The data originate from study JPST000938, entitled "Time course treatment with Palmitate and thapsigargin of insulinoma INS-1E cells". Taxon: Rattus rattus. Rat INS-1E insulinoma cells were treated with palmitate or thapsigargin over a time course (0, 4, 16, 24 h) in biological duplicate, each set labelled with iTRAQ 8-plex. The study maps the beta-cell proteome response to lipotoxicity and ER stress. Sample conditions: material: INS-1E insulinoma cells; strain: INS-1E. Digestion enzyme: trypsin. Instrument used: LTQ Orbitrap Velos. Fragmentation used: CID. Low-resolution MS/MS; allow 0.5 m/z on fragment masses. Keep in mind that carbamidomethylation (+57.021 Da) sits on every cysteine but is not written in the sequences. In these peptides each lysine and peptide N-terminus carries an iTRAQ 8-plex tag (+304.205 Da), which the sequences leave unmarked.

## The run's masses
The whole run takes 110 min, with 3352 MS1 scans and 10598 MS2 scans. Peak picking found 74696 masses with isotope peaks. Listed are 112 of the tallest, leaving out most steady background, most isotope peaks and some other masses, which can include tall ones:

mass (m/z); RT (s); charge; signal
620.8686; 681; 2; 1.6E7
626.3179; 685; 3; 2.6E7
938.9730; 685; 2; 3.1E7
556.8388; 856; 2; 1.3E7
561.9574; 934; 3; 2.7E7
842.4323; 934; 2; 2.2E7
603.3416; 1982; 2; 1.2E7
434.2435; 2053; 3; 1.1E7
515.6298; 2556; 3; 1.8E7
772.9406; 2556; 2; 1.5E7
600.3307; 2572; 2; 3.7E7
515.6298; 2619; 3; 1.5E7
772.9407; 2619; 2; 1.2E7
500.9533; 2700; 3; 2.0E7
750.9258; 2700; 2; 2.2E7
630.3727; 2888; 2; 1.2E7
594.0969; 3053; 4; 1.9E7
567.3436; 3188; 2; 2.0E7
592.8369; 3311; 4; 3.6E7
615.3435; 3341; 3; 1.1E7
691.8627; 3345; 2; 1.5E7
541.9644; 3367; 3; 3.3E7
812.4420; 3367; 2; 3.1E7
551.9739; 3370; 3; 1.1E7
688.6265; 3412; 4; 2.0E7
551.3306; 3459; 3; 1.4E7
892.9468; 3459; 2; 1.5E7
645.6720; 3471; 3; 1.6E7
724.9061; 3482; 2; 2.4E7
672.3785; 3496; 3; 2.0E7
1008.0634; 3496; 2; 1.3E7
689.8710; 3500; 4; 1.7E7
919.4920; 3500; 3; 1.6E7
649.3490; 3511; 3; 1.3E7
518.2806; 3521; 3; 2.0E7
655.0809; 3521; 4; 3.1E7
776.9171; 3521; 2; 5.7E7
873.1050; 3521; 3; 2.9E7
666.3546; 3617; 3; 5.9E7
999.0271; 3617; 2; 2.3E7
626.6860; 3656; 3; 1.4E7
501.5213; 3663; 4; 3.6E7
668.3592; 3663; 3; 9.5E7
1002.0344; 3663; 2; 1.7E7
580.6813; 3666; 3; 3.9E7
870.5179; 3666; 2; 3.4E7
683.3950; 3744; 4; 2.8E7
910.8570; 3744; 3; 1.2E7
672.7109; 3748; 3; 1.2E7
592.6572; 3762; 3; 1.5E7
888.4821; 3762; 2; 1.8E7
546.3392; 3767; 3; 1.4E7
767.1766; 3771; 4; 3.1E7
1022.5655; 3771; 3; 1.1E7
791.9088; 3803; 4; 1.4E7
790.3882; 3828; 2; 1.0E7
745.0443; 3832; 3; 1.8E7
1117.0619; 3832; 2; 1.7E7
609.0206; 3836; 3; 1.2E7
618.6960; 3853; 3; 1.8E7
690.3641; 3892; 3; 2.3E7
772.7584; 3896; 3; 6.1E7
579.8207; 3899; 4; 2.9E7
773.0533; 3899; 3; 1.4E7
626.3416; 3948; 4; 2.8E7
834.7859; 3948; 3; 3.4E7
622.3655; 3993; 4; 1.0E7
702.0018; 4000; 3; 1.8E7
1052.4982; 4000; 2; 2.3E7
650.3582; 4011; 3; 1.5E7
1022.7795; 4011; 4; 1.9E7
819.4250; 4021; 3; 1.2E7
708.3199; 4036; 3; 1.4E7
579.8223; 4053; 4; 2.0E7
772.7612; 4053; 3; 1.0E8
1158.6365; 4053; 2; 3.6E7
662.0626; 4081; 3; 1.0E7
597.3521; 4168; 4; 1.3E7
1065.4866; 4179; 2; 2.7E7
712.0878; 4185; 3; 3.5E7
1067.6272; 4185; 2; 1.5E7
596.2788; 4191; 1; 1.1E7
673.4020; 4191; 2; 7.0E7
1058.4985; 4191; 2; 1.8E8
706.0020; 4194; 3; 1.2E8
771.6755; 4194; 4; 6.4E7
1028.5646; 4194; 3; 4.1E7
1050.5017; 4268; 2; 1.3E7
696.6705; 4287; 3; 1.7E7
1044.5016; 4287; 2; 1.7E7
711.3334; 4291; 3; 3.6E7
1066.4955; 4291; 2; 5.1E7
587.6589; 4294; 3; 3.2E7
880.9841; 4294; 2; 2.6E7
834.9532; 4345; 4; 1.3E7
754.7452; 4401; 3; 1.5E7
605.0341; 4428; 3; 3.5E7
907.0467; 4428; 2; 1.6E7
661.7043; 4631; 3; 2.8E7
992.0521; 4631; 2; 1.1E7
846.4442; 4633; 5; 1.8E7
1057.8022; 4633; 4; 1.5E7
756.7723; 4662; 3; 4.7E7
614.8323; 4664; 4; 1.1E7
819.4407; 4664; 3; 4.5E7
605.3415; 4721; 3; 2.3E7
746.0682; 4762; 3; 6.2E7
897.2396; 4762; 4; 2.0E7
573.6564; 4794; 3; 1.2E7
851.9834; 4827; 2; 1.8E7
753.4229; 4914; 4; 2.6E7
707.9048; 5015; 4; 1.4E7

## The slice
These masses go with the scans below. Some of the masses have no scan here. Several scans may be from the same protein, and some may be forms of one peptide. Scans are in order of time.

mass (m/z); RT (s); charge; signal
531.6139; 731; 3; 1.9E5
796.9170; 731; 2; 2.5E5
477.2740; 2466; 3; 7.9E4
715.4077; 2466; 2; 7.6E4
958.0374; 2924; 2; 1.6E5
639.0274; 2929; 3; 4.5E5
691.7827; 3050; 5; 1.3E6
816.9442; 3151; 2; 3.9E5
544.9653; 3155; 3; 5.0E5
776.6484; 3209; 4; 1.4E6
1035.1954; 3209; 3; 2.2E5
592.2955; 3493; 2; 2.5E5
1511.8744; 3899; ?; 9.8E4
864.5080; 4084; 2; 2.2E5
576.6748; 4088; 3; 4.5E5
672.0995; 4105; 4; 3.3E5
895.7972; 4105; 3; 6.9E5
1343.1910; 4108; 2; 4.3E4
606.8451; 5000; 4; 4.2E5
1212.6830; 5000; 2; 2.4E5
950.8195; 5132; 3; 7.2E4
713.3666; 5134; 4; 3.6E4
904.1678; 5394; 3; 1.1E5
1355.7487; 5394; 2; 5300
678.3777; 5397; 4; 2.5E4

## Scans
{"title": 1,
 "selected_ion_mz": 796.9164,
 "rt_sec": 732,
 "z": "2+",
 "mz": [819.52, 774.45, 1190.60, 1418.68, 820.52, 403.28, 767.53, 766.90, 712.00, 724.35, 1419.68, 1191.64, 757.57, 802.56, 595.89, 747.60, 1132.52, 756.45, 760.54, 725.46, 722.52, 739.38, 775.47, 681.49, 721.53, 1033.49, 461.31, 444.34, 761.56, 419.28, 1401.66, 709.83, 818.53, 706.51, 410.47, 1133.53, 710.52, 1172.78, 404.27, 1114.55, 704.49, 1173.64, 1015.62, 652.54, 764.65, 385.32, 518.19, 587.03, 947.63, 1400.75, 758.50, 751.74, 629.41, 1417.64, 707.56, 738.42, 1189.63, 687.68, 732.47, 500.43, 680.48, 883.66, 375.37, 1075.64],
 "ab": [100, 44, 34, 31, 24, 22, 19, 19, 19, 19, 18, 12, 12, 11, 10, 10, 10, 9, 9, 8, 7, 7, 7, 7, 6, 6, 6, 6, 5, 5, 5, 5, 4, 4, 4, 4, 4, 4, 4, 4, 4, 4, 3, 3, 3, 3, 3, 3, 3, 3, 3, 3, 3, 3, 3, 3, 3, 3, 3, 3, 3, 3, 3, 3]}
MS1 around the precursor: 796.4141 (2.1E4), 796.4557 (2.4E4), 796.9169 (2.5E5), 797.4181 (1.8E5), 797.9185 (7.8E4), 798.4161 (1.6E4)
Rank 1: RVSGDGAQDLDR 99%
From: Insulin receptor substrate 2 (Irs2, F1MAL5, Rattus norvegicus)
Annotation:
  403.28 y3
  518.19 y4
  774.45 y7
  1033.49 y10
  1132.52 y11
  461.31 b1
  704.49 b4
  819.52 b5
  947.63 b7
  1075.64 b8
  1190.60 b9
  595.89 b9^2+
  1418.68 b11
  385.32 y3-H2O
  756.45 y7-H2O
  1114.55 y11-H2O
  629.41 b3-H2O
  802.56 b5-NH3
  1400.75 b11-H2O
  1401.66 b11-NH3
  404.27 y3 iso1
  775.47 y7 iso1
  820.52 b5 iso1
  1133.53 y11 iso1
  1191.64 b9 iso1
  1419.68 b11 iso1

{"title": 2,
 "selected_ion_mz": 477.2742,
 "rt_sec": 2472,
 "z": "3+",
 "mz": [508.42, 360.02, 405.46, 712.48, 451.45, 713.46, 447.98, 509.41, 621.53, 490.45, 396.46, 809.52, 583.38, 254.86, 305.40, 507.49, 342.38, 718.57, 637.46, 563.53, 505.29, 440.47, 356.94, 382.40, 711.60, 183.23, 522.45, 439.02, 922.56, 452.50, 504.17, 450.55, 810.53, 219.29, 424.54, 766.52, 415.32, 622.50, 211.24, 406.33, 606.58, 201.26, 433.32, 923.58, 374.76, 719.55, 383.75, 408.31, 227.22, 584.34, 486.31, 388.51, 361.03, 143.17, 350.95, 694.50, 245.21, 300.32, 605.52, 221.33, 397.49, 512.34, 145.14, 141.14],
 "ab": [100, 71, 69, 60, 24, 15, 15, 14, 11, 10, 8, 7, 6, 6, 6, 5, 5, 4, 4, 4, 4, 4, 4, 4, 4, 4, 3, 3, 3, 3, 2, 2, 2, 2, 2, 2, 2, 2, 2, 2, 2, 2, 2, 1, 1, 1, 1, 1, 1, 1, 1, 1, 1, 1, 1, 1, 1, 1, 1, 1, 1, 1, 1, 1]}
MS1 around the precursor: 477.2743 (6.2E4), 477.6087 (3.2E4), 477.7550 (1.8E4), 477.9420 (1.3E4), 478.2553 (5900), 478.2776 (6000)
Rank 1: YDEPLGK 99%
From: Tubulin-folding cofactor B (Tbcb, Q1RP74, Rattus norvegicus)
Annotation:
  451.45 y1
  508.42 y2
  254.86 y2^2+
  621.53 y3
  718.57 y4
  360.02 y4^2+
  424.54 y5^2+
  583.38 b2
  712.48 b3
  809.52 b4
  405.46 b4^2+
  922.56 b5
  415.32 y5-H2O^2+
  396.46 b4-H2O^2+
  490.45 b6^2+ or y2-H2O
  452.50 y1 iso1
  509.41 y2 iso1
  584.34 b2 iso1
  622.50 y3 iso1
  713.46 b3 iso1
  719.55 y4 iso1
  810.53 b4 iso1
  923.58 b5 iso1

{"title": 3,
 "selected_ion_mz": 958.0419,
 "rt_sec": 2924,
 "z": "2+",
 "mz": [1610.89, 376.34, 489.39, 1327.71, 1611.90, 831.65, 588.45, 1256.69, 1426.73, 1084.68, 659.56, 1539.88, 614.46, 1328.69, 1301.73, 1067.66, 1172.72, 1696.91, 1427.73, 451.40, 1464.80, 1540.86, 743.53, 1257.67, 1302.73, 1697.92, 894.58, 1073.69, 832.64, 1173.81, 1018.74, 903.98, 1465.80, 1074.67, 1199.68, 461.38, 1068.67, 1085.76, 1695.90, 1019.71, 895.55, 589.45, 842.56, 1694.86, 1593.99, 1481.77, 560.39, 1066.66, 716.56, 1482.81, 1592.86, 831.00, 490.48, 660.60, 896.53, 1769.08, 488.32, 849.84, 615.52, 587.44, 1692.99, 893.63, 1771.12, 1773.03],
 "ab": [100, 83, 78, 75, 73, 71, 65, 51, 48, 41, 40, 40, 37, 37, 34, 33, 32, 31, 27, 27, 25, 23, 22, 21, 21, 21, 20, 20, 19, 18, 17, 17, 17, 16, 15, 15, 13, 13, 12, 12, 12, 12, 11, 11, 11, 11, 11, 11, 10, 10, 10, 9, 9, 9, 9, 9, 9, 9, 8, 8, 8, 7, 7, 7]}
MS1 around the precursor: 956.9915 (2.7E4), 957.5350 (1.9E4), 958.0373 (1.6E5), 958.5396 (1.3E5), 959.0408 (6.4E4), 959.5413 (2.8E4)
Rank 1: AIVAGDQNVEYK 99%
From: Four and a half LIM domains protein 1 (Fhl1, Q9WUH4, Rattus norvegicus)
Annotation:
  451.40 y1
  614.46 y2
  743.53 y3
  842.56 y4
  1084.68 y6
  1199.68 y7
  1256.69 y8
  1327.71 y9
  1426.73 y10
  1539.88 y11
  376.34 b1
  489.39 b2
  588.45 b3
  659.56 b4
  716.56 b5
  831.65 b6
  1073.69 b8
  1172.72 b9
  1301.73 b10
  1464.80 b11
  1066.66 y6-H2O
  1067.66 y6-NH3
  461.38 a2
  560.39 a3
  490.48 b2 iso1
  589.45 b3 iso1
  615.52 y2 iso1
  660.60 b4 iso1
  832.64 b6 iso1
  1068.67 y6-NH3 iso1
  1074.67 b8 iso1
  1085.76 y6 iso1
  1173.81 b9 iso1
  1257.67 y8 iso1
  1302.73 b10 iso1
  1328.69 y9 iso1
  1427.73 y10 iso1
  1465.80 b11 iso1
  1540.86 y11 iso1

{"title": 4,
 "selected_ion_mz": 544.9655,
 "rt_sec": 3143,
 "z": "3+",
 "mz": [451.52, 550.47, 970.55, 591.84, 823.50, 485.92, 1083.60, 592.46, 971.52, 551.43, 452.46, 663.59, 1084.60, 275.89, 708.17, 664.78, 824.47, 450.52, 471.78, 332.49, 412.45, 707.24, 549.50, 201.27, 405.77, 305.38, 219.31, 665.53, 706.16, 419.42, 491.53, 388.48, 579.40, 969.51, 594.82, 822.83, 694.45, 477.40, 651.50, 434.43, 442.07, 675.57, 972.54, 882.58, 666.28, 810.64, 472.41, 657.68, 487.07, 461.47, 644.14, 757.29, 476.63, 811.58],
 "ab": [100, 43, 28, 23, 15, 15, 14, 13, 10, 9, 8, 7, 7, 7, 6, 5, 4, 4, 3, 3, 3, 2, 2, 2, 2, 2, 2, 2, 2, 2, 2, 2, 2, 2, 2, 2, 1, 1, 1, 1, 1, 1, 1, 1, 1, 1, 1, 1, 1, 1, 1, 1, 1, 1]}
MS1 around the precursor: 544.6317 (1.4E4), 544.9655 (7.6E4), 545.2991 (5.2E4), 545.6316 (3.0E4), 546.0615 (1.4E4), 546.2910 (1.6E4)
Rank 1: NCDEFLVK 99%
From: Cytoplasmic aconitate hydratase (Aco1, Q63270, Rattus norvegicus)
Annotation:
  451.52 y1
  550.47 y2
  275.89 y2^2+
  663.59 y3
  332.49 y3^2+
  810.64 y4
  405.77 y4^2+
  823.50 b4
  412.45 b4^2+
  970.55 b5
  485.92 b5^2+
  1083.60 b6
  591.84 b7^2+
  452.46 y1 iso1
  824.47 b4 iso1
  971.52 b5 iso1
  1084.60 b6 iso1

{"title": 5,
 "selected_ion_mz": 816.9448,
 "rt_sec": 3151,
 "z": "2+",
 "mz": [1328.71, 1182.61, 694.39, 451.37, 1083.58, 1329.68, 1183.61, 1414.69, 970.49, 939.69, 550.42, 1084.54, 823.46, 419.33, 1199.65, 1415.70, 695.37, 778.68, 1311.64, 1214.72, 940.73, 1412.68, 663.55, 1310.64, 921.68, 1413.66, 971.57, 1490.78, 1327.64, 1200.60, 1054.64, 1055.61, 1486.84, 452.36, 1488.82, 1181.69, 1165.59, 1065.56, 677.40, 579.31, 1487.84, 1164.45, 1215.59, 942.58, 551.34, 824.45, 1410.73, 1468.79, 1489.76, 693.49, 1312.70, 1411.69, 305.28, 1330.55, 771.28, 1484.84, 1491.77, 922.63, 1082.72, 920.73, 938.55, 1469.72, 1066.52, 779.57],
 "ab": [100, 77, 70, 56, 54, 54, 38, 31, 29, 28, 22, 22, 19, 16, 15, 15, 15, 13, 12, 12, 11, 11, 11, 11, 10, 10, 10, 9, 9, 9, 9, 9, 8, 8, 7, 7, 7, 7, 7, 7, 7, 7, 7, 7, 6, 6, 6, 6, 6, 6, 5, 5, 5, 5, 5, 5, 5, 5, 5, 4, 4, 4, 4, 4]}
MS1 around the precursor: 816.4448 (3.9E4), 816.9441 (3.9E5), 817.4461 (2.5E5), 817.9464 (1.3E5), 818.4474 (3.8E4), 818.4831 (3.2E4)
The same neutral mass as scan 4, at another charge and at about the same time. Shared peaks include scan 4's b4, b5, b6, y1, y2 and y3.
Rank 1: NCDEFLVK 99%
From: Cytoplasmic aconitate hydratase (Aco1, Q63270, Rattus norvegicus)
Annotation:
  451.37 y1
  550.42 y2
  663.55 y3
  939.69 y5
  1054.64 y6
  1214.72 y7
  419.33 b1
  579.31 b2
  694.39 b3
  823.46 b4
  970.49 b5
  1083.58 b6
  1182.61 b7
  921.68 y5-H2O
  677.40 b3-NH3
  1065.56 b6-H2O
  1165.59 b7-NH3
  942.58 a5
  452.36 y1 iso1
  695.37 b3 iso1
  824.45 b4 iso1
  940.73 y5 iso1
  971.57 b5 iso1
  1084.54 b6 iso1
  1183.61 b7 iso1
  1215.59 y7 iso1

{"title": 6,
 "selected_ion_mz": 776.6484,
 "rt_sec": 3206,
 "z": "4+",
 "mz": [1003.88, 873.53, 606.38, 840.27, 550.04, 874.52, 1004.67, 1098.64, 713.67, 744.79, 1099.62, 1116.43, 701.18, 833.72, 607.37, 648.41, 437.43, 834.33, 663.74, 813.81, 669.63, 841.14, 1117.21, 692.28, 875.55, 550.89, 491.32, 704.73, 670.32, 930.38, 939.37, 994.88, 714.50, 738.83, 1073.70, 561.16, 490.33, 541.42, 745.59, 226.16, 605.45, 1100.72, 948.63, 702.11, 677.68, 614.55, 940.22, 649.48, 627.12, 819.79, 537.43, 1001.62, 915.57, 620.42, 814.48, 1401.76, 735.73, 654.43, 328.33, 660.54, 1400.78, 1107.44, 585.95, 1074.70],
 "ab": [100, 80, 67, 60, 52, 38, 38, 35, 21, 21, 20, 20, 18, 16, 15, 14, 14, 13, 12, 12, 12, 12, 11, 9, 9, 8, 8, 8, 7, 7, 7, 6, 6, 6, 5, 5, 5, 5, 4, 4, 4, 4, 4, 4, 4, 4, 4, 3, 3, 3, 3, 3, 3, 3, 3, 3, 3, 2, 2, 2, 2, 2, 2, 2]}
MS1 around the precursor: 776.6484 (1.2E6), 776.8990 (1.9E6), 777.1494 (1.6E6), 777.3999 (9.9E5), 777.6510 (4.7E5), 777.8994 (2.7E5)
Rank 1: ADDPHFRPLPVEPTEPQPQSAEVSR 99%
From: Rab effector Noc2 (Rph3al, O54880, Rattus norvegicus)
Annotation:
  490.33 y4
  648.41 y6
  873.53 y8
  437.43 y8^2+
  1001.62 y9
  1098.64 y10
  550.04 y10^2+
  614.55 y11^2+
  713.67 y13^2+
  833.72 y22^3+
  491.32 b2
  606.38 b3
  840.27 b12^2+
  1003.88 b15^2+
  669.63 b15^3+
  1116.43 b17^2+
  744.79 b17^3+
  663.74 b15-H2O^3+ or b15-NH3^3+
  813.81 b19-H2O^3+ or b19-NH3^3+
  607.37 b3 iso1
  649.48 y6 iso1
  874.52 y8 iso1
  1099.62 y10 iso1

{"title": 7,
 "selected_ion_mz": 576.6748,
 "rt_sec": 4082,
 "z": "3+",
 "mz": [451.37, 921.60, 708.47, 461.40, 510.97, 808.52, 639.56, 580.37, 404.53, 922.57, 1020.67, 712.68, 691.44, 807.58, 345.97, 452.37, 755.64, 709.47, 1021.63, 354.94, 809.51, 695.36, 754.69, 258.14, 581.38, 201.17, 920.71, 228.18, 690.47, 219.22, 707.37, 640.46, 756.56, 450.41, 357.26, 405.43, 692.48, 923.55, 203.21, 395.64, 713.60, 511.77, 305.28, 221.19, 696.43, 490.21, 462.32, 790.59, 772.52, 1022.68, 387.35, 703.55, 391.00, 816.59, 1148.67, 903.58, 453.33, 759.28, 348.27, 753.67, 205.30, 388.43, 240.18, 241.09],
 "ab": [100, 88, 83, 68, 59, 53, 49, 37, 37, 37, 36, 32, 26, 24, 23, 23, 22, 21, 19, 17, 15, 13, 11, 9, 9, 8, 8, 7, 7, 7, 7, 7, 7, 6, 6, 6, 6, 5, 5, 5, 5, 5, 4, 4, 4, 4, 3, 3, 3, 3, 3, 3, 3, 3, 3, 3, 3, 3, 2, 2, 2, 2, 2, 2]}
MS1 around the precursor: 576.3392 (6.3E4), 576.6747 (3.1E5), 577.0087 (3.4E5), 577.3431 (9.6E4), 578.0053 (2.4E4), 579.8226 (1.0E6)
Rank 1: FQDLLVQEK 99%
From: Serine/threonine-protein kinase Chk2 (Chek2, A6J285, Rattus norvegicus)
Annotation:
  451.37 y1
  708.47 y3
  354.94 y3^2+
  807.58 y4
  404.53 y4^2+
  920.71 y5
  695.36 b3
  808.52 b4
  921.60 b5
  1020.67 b6
  510.97 b6^2+
  639.56 b8^2+
  690.47 y3-H2O
  691.44 y3-NH3
  580.37 y2 or b2
  692.48 y3-NH3 iso1
  696.43 b3 iso1
  709.47 y3 iso1
  809.51 b4 iso1
  922.57 b5 iso1
  1021.63 b6 iso1

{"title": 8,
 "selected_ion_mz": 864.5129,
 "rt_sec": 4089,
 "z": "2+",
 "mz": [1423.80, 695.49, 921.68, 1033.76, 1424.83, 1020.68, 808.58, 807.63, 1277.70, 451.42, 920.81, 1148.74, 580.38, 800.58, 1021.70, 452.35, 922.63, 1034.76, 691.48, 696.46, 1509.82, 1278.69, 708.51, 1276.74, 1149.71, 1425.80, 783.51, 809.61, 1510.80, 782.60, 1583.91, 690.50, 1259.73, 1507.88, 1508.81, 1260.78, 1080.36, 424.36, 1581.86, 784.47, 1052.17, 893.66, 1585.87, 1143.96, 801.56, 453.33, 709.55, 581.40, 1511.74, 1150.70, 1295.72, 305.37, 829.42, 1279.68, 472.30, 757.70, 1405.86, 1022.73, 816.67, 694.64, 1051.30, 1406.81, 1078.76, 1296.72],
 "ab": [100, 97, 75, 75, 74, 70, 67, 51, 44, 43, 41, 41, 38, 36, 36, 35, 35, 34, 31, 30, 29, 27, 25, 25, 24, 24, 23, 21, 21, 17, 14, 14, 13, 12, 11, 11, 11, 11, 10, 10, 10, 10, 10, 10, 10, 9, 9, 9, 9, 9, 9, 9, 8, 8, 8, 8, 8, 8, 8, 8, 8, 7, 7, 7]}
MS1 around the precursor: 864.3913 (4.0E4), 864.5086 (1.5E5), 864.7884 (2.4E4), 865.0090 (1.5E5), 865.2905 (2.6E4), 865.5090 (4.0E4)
Same neutral mass as scan 7, in a different charge state and at about the same time. Recurring here: that scan's b3, b4, b5, b6, y1, y3, y4 and y5.
Rank 1: FQDLLVQEK 99%
From: Serine/threonine-protein kinase Chk2 (Chek2, A6J285, Rattus norvegicus)
Annotation:
  451.42 y1
  708.51 y3
  807.63 y4
  920.81 y5
  1033.76 y6
  1148.74 y7
  1276.74 y8
  695.49 b3
  808.58 b4
  921.68 b5
  1020.68 b6
  1277.70 b8
  690.50 y3-H2O
  691.48 y3-NH3
  1259.73 b8-H2O
  424.36 a1
  893.66 a5
  580.38 b2 or y2
  696.46 b3 iso1
  709.55 y3 iso1
  809.61 b4 iso1
  922.63 b5 iso1
  1021.70 b6 iso1
  1034.76 y6 iso1
  1149.71 y7 iso1
  1278.69 b8 iso1

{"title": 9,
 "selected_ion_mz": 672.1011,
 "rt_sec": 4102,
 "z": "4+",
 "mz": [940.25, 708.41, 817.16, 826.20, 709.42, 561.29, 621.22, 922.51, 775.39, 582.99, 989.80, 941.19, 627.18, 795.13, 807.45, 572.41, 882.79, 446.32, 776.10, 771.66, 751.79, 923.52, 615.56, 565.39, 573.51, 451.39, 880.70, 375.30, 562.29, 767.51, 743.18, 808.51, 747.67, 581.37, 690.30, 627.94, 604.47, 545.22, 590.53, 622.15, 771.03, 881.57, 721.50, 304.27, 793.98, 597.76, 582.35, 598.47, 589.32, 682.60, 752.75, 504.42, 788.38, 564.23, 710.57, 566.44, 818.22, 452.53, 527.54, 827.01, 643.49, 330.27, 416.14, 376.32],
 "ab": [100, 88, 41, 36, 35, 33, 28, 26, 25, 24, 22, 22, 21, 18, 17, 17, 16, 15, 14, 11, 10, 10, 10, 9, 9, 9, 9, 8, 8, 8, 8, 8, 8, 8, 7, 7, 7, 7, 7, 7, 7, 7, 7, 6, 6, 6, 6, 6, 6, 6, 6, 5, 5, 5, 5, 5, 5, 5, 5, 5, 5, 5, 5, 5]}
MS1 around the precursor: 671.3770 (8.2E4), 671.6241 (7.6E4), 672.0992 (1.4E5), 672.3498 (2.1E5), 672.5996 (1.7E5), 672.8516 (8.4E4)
Rank 1: QAPQTVHLPSGETLDVFDAAER 99%
From: Cytoplasmic aconitate hydratase (Aco1, Q63270, Rattus norvegicus)
Annotation:
  304.27 y2
  375.30 y3
  446.32 y4
  561.29 y5
  708.41 y6
  807.45 y7
  922.51 y8
  751.79 y21^3+
  504.42 b2
  775.39 b12^2+
  826.20 b13^2+
  882.79 b14^2+
  940.25 b15^2+
  989.80 b16^2+
  817.16 b13-H2O^2+
  562.29 y5 iso1
  709.42 y6 iso1
  808.51 y7 iso1
  923.52 y8 iso1

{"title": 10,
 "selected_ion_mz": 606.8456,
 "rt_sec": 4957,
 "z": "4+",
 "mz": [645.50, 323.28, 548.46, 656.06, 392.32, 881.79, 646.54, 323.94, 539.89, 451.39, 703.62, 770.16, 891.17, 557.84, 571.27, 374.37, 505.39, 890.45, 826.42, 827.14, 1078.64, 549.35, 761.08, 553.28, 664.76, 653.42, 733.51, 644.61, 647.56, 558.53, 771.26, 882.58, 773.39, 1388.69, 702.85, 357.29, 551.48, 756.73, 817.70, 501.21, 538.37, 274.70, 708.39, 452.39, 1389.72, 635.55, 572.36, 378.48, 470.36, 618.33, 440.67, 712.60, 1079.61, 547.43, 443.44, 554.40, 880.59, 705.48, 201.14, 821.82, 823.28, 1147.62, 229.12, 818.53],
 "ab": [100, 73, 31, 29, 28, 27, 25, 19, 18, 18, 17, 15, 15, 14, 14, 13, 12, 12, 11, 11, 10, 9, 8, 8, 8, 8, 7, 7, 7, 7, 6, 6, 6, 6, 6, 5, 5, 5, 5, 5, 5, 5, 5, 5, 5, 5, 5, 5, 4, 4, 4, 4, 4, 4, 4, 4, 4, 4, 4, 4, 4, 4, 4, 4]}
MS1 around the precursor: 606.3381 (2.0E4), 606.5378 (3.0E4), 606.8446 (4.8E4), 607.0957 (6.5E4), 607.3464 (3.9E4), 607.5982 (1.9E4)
Rank 1: SPPFFESLTLDLQPPK 99%
From: Cytoplasmic aconitate hydratase (Aco1, Q63270, Rattus norvegicus)
Annotation:
  451.39 y1
  548.46 y2
  274.70 y2^2+
  645.50 y3
  323.28 y3^2+
  557.84 y7^2+
  708.39 y10^2+
  392.32 b1
  733.51 b4
  880.59 b5
  505.39 b6^2+
  712.60 b10^2+
  770.16 b11^2+
  826.42 b12^2+
  890.45 b13^2+
  1078.64 b7-H2O
  703.62 b10-H2O^2+
  761.08 b11-H2O^2+
  817.70 b12-H2O^2+
  881.79 b13-H2O^2+
  656.06 b9^2+ or y9-H2O^2+
  452.39 y1 iso1
  549.35 y2 iso1
  646.54 y3 iso1
  1079.61 b7-H2O iso1

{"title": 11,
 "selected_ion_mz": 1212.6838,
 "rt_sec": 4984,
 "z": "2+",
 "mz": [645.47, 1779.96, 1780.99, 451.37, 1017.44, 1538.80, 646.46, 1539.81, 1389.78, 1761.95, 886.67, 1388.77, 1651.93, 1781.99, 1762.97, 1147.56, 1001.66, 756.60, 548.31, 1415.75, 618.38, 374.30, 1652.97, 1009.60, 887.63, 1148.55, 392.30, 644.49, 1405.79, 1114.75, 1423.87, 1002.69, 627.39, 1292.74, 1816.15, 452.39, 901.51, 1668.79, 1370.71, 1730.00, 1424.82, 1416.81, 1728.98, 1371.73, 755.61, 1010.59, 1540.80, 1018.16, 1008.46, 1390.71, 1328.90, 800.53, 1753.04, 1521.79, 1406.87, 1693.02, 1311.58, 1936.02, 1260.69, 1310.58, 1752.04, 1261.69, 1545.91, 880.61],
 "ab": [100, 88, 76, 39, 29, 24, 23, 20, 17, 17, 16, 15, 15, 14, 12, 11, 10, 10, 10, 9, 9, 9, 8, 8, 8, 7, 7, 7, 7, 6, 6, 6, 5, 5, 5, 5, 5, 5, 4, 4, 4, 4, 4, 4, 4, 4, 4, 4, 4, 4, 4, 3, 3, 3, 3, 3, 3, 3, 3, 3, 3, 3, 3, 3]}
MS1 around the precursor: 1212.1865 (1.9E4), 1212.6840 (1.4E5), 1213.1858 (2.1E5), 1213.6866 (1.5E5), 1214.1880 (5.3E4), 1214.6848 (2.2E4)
Same neutral mass as scan 10, in a different charge state and at about the same time. Recurring here: scan 10's b1, b5, y1, y2 and y3.
Rank 1: SPPFFESLTLDLQPPK 99%
From: Cytoplasmic aconitate hydratase (Aco1, Q63270, Rattus norvegicus)
Annotation:
  451.37 y1
  548.31 y2
  645.47 y3
  886.67 y5
  1001.66 y6
  1114.75 y7
  1328.90 y9
  1415.75 y10
  1936.02 y14
  1017.44 y15^2+
  392.30 b1
  880.61 b5
  1009.60 b6
  1423.87 b10
  1538.80 b11
  1651.93 b12
  1779.96 b13
  627.39 y3-H2O
  755.61 y4-H2O
  756.60 y4-NH3
  1292.74 b9-H2O
  1405.79 b10-H2O
  1521.79 b11-NH3
  1761.95 b13-H2O
  1752.04 a13
  452.39 y1 iso1
  646.46 y3 iso1
  887.63 y5 iso1
  1002.69 y6 iso1
  1010.59 b6 iso1
  1406.87 b10-H2O iso1
  1416.81 y10 iso1
  1424.82 b10 iso1
  1539.81 b11 iso1
  1652.97 b12 iso1
  1780.99 b13 iso1

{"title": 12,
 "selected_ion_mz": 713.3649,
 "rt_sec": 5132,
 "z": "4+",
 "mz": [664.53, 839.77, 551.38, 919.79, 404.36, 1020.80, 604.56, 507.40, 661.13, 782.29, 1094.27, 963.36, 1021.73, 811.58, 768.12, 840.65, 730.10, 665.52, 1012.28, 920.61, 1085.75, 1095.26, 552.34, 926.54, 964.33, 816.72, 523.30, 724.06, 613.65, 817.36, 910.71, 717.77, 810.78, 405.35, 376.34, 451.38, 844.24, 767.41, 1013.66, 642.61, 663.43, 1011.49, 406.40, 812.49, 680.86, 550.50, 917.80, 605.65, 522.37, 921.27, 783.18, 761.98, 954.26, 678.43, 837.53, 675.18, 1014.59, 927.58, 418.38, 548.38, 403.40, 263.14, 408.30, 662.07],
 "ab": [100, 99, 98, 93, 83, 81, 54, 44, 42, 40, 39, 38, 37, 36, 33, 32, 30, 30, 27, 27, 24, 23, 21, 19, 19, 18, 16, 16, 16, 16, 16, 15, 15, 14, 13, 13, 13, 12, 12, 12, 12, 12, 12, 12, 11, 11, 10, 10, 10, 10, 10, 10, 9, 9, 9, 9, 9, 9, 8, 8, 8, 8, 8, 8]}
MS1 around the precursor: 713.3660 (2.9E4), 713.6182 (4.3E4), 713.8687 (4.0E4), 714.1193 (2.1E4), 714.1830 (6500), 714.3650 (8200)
Rank 1: VFIM[+15.9949]DSCDELIPEYLNFIRGV 99%
From: Heat shock protein HSP 90-beta (Hsp90ab1, P34058, Rattus norvegicus)
Annotation:
  604.56 y10^2+
  661.13 y11^2+
  717.77 y12^2+
  782.29 y13^2+
  839.77 y14^2+
  919.79 y15^2+
  963.36 y16^2+
  1020.80 y17^2+
  1094.27 y18^2+
  404.36 b1
  551.38 b2
  664.53 b3
  811.58 b4
  926.54 b5
  1013.66 b6
  376.34 a1
  405.35 b1 iso1
  552.34 b2 iso1
  665.52 b3 iso1
  812.49 b4 iso1
  927.58 b5 iso1
  1014.59 b6 iso1

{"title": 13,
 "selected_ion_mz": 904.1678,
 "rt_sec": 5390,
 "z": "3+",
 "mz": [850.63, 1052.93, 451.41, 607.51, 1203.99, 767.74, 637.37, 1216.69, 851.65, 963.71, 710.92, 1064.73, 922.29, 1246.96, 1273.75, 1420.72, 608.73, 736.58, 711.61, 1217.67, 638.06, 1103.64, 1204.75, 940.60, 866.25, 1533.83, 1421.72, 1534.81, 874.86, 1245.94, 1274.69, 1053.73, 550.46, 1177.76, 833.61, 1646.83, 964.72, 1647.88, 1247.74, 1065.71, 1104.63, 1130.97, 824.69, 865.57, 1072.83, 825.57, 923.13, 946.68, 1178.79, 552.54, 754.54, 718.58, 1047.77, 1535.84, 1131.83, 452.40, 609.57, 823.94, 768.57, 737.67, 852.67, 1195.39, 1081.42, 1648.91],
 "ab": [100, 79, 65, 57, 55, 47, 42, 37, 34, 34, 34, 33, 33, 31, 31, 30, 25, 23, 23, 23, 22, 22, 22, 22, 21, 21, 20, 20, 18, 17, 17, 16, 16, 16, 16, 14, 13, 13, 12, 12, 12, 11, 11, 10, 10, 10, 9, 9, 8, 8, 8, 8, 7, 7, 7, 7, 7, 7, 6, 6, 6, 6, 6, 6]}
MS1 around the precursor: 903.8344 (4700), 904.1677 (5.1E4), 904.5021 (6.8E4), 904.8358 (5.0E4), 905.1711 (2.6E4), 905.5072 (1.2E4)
Rank 1: SQAYADYIGFILTLNEGVK 99%
From: Serine/threonine-protein phosphatase 2A activator (Ptpa, A0ABK0L0P6, Rattus norvegicus)
Annotation:
  451.41 y1
  550.46 y2
  607.51 y3
  736.58 y4
  850.63 y5
  963.71 y6
  1064.73 y7
  1177.76 y8
  754.54 b4
  940.60 b6
  1103.64 b7
  552.54 b7^2+
  1216.69 b8
  1273.75 b9
  637.37 b9^2+
  1420.72 b10
  710.92 b10^2+
  1533.83 b11
  767.74 b11^2+
  1646.83 b12
  823.94 b12^2+
  874.86 b13^2+
  1052.93 b16^2+
  1081.42 b17^2+
  1130.97 b18^2+
  718.58 y4-H2O
  833.61 y5-NH3
  946.68 y6-NH3
  1047.77 y7-NH3
  865.57 b13-H2O^2+
  922.29 b14-H2O^2+
  452.40 y1 iso1
  737.67 y4 iso1
  851.65 y5 iso1
  964.72 y6 iso1
  1065.71 y7 iso1
  1104.63 b7 iso1
  1178.79 y8 iso1
  1217.67 b8 iso1
  1274.69 b9 iso1
  1421.72 b10 iso1
  1534.81 b11 iso1
  1647.88 b12 iso1

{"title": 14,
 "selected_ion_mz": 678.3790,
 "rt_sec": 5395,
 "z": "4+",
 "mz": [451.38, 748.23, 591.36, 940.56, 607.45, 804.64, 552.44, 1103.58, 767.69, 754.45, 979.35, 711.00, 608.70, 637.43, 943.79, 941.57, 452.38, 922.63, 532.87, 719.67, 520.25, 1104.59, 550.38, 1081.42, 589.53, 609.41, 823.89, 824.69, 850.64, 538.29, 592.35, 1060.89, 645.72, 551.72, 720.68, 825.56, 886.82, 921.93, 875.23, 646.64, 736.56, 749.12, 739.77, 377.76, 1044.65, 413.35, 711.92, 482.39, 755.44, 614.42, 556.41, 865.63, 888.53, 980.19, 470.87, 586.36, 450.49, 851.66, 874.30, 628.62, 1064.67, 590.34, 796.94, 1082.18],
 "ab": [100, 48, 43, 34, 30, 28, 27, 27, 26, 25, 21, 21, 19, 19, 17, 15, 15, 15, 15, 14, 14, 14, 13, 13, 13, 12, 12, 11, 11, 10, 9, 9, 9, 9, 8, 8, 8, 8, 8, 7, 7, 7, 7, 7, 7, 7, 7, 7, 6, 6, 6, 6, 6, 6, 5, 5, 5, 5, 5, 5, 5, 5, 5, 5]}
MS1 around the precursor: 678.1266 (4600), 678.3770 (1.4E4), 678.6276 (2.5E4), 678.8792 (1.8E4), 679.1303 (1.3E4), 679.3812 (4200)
Same neutral mass as scan 13, at another charge and at about the same time. Shared peaks include that scan's b12^2+, b17^2+, y1, y2, y3, y4, y5 and y7.
Rank 1: SQAYADYIGFILTLNEGVK 99%
From: Serine/threonine-protein phosphatase 2A activator (Ptpa, A0ABK0L0P6, Rattus norvegicus)
Annotation:
  451.38 y1
  550.38 y2
  607.45 y3
  736.56 y4
  850.64 y5
  482.39 y6^2+
  1064.67 y7
  532.87 y7^2+
  719.67 y10^2+
  748.23 y11^2+
  804.64 y12^2+
  943.79 y14^2+
  1060.89 y16^2+
  520.25 b2
  591.36 b3
  754.45 b4
  940.56 b6
  1103.58 b7
  767.69 b11^2+
  823.89 b12^2+
  1081.42 b17^2+
  865.63 b13-H2O^2+
  589.53 y8^2+ or y3-H2O
  979.35 y15^2+ or b15-H2O^2+
  452.38 y1 iso1
  592.35 b3 iso1
  755.44 b4 iso1
  851.66 y5 iso1
  941.57 b6 iso1
  1104.59 b7 iso1

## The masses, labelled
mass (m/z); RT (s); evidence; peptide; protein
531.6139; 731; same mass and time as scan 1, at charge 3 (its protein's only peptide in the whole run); RVSGDGAQDLDR; Irs2 (rests on one peptide)
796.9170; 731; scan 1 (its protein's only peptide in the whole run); RVSGDGAQDLDR; Irs2 (rests on one peptide)
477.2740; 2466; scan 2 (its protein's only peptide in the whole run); YDEPLGK; Tbcb (rests on one peptide)
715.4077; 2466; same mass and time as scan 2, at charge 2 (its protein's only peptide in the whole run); YDEPLGK; Tbcb (rests on one peptide)
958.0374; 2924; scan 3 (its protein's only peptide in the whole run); AIVAGDQNVEYK; Fhl1 (rests on one peptide)
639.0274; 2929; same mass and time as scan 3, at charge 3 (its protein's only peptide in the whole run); AIVAGDQNVEYK; Fhl1 (rests on one peptide)
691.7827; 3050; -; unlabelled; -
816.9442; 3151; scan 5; NCDEFLVK; Aco1
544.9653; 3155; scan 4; NCDEFLVK; Aco1
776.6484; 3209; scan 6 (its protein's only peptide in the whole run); ADDPHFRPLPVEPTEPQPQSAEVSR; Rph3al (rests on one peptide)
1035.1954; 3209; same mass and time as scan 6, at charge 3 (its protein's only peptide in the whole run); ADDPHFRPLPVEPTEPQPQSAEVSR; Rph3al (rests on one peptide)
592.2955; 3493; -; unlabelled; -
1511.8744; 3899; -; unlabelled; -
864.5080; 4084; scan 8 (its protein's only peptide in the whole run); FQDLLVQEK; Chek2 (rests on one peptide)
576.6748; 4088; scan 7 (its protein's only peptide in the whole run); FQDLLVQEK; Chek2 (rests on one peptide)
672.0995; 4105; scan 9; QAPQTVHLPSGETLDVFDAAER; Aco1
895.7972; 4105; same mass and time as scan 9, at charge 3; QAPQTVHLPSGETLDVFDAAER; Aco1
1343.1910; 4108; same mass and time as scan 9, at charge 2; QAPQTVHLPSGETLDVFDAAER; Aco1
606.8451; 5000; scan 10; SPPFFESLTLDLQPPK; Aco1
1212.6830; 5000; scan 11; SPPFFESLTLDLQPPK; Aco1
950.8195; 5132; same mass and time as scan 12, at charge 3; VFIM[+15.9949]DSCDELIPEYLNFIRGV; Hsp90ab1
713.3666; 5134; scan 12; VFIM[+15.9949]DSCDELIPEYLNFIRGV; Hsp90ab1
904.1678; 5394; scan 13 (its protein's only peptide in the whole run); SQAYADYIGFILTLNEGVK; Ptpa (rests on one peptide)
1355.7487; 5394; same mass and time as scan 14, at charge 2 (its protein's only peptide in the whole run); SQAYADYIGFILTLNEGVK; Ptpa (rests on one peptide)
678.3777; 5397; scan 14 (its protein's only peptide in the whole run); SQAYADYIGFILTLNEGVK; Ptpa (rests on one peptide)

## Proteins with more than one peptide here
- Scans 4, 5, 9, 10 and 11: 3 peptides of Cytoplasmic aconitate hydratase (Aco1, Q63270, Rattus norvegicus). These scans cover residues 49-56, 645-660 and 737-758 of its 889 residues.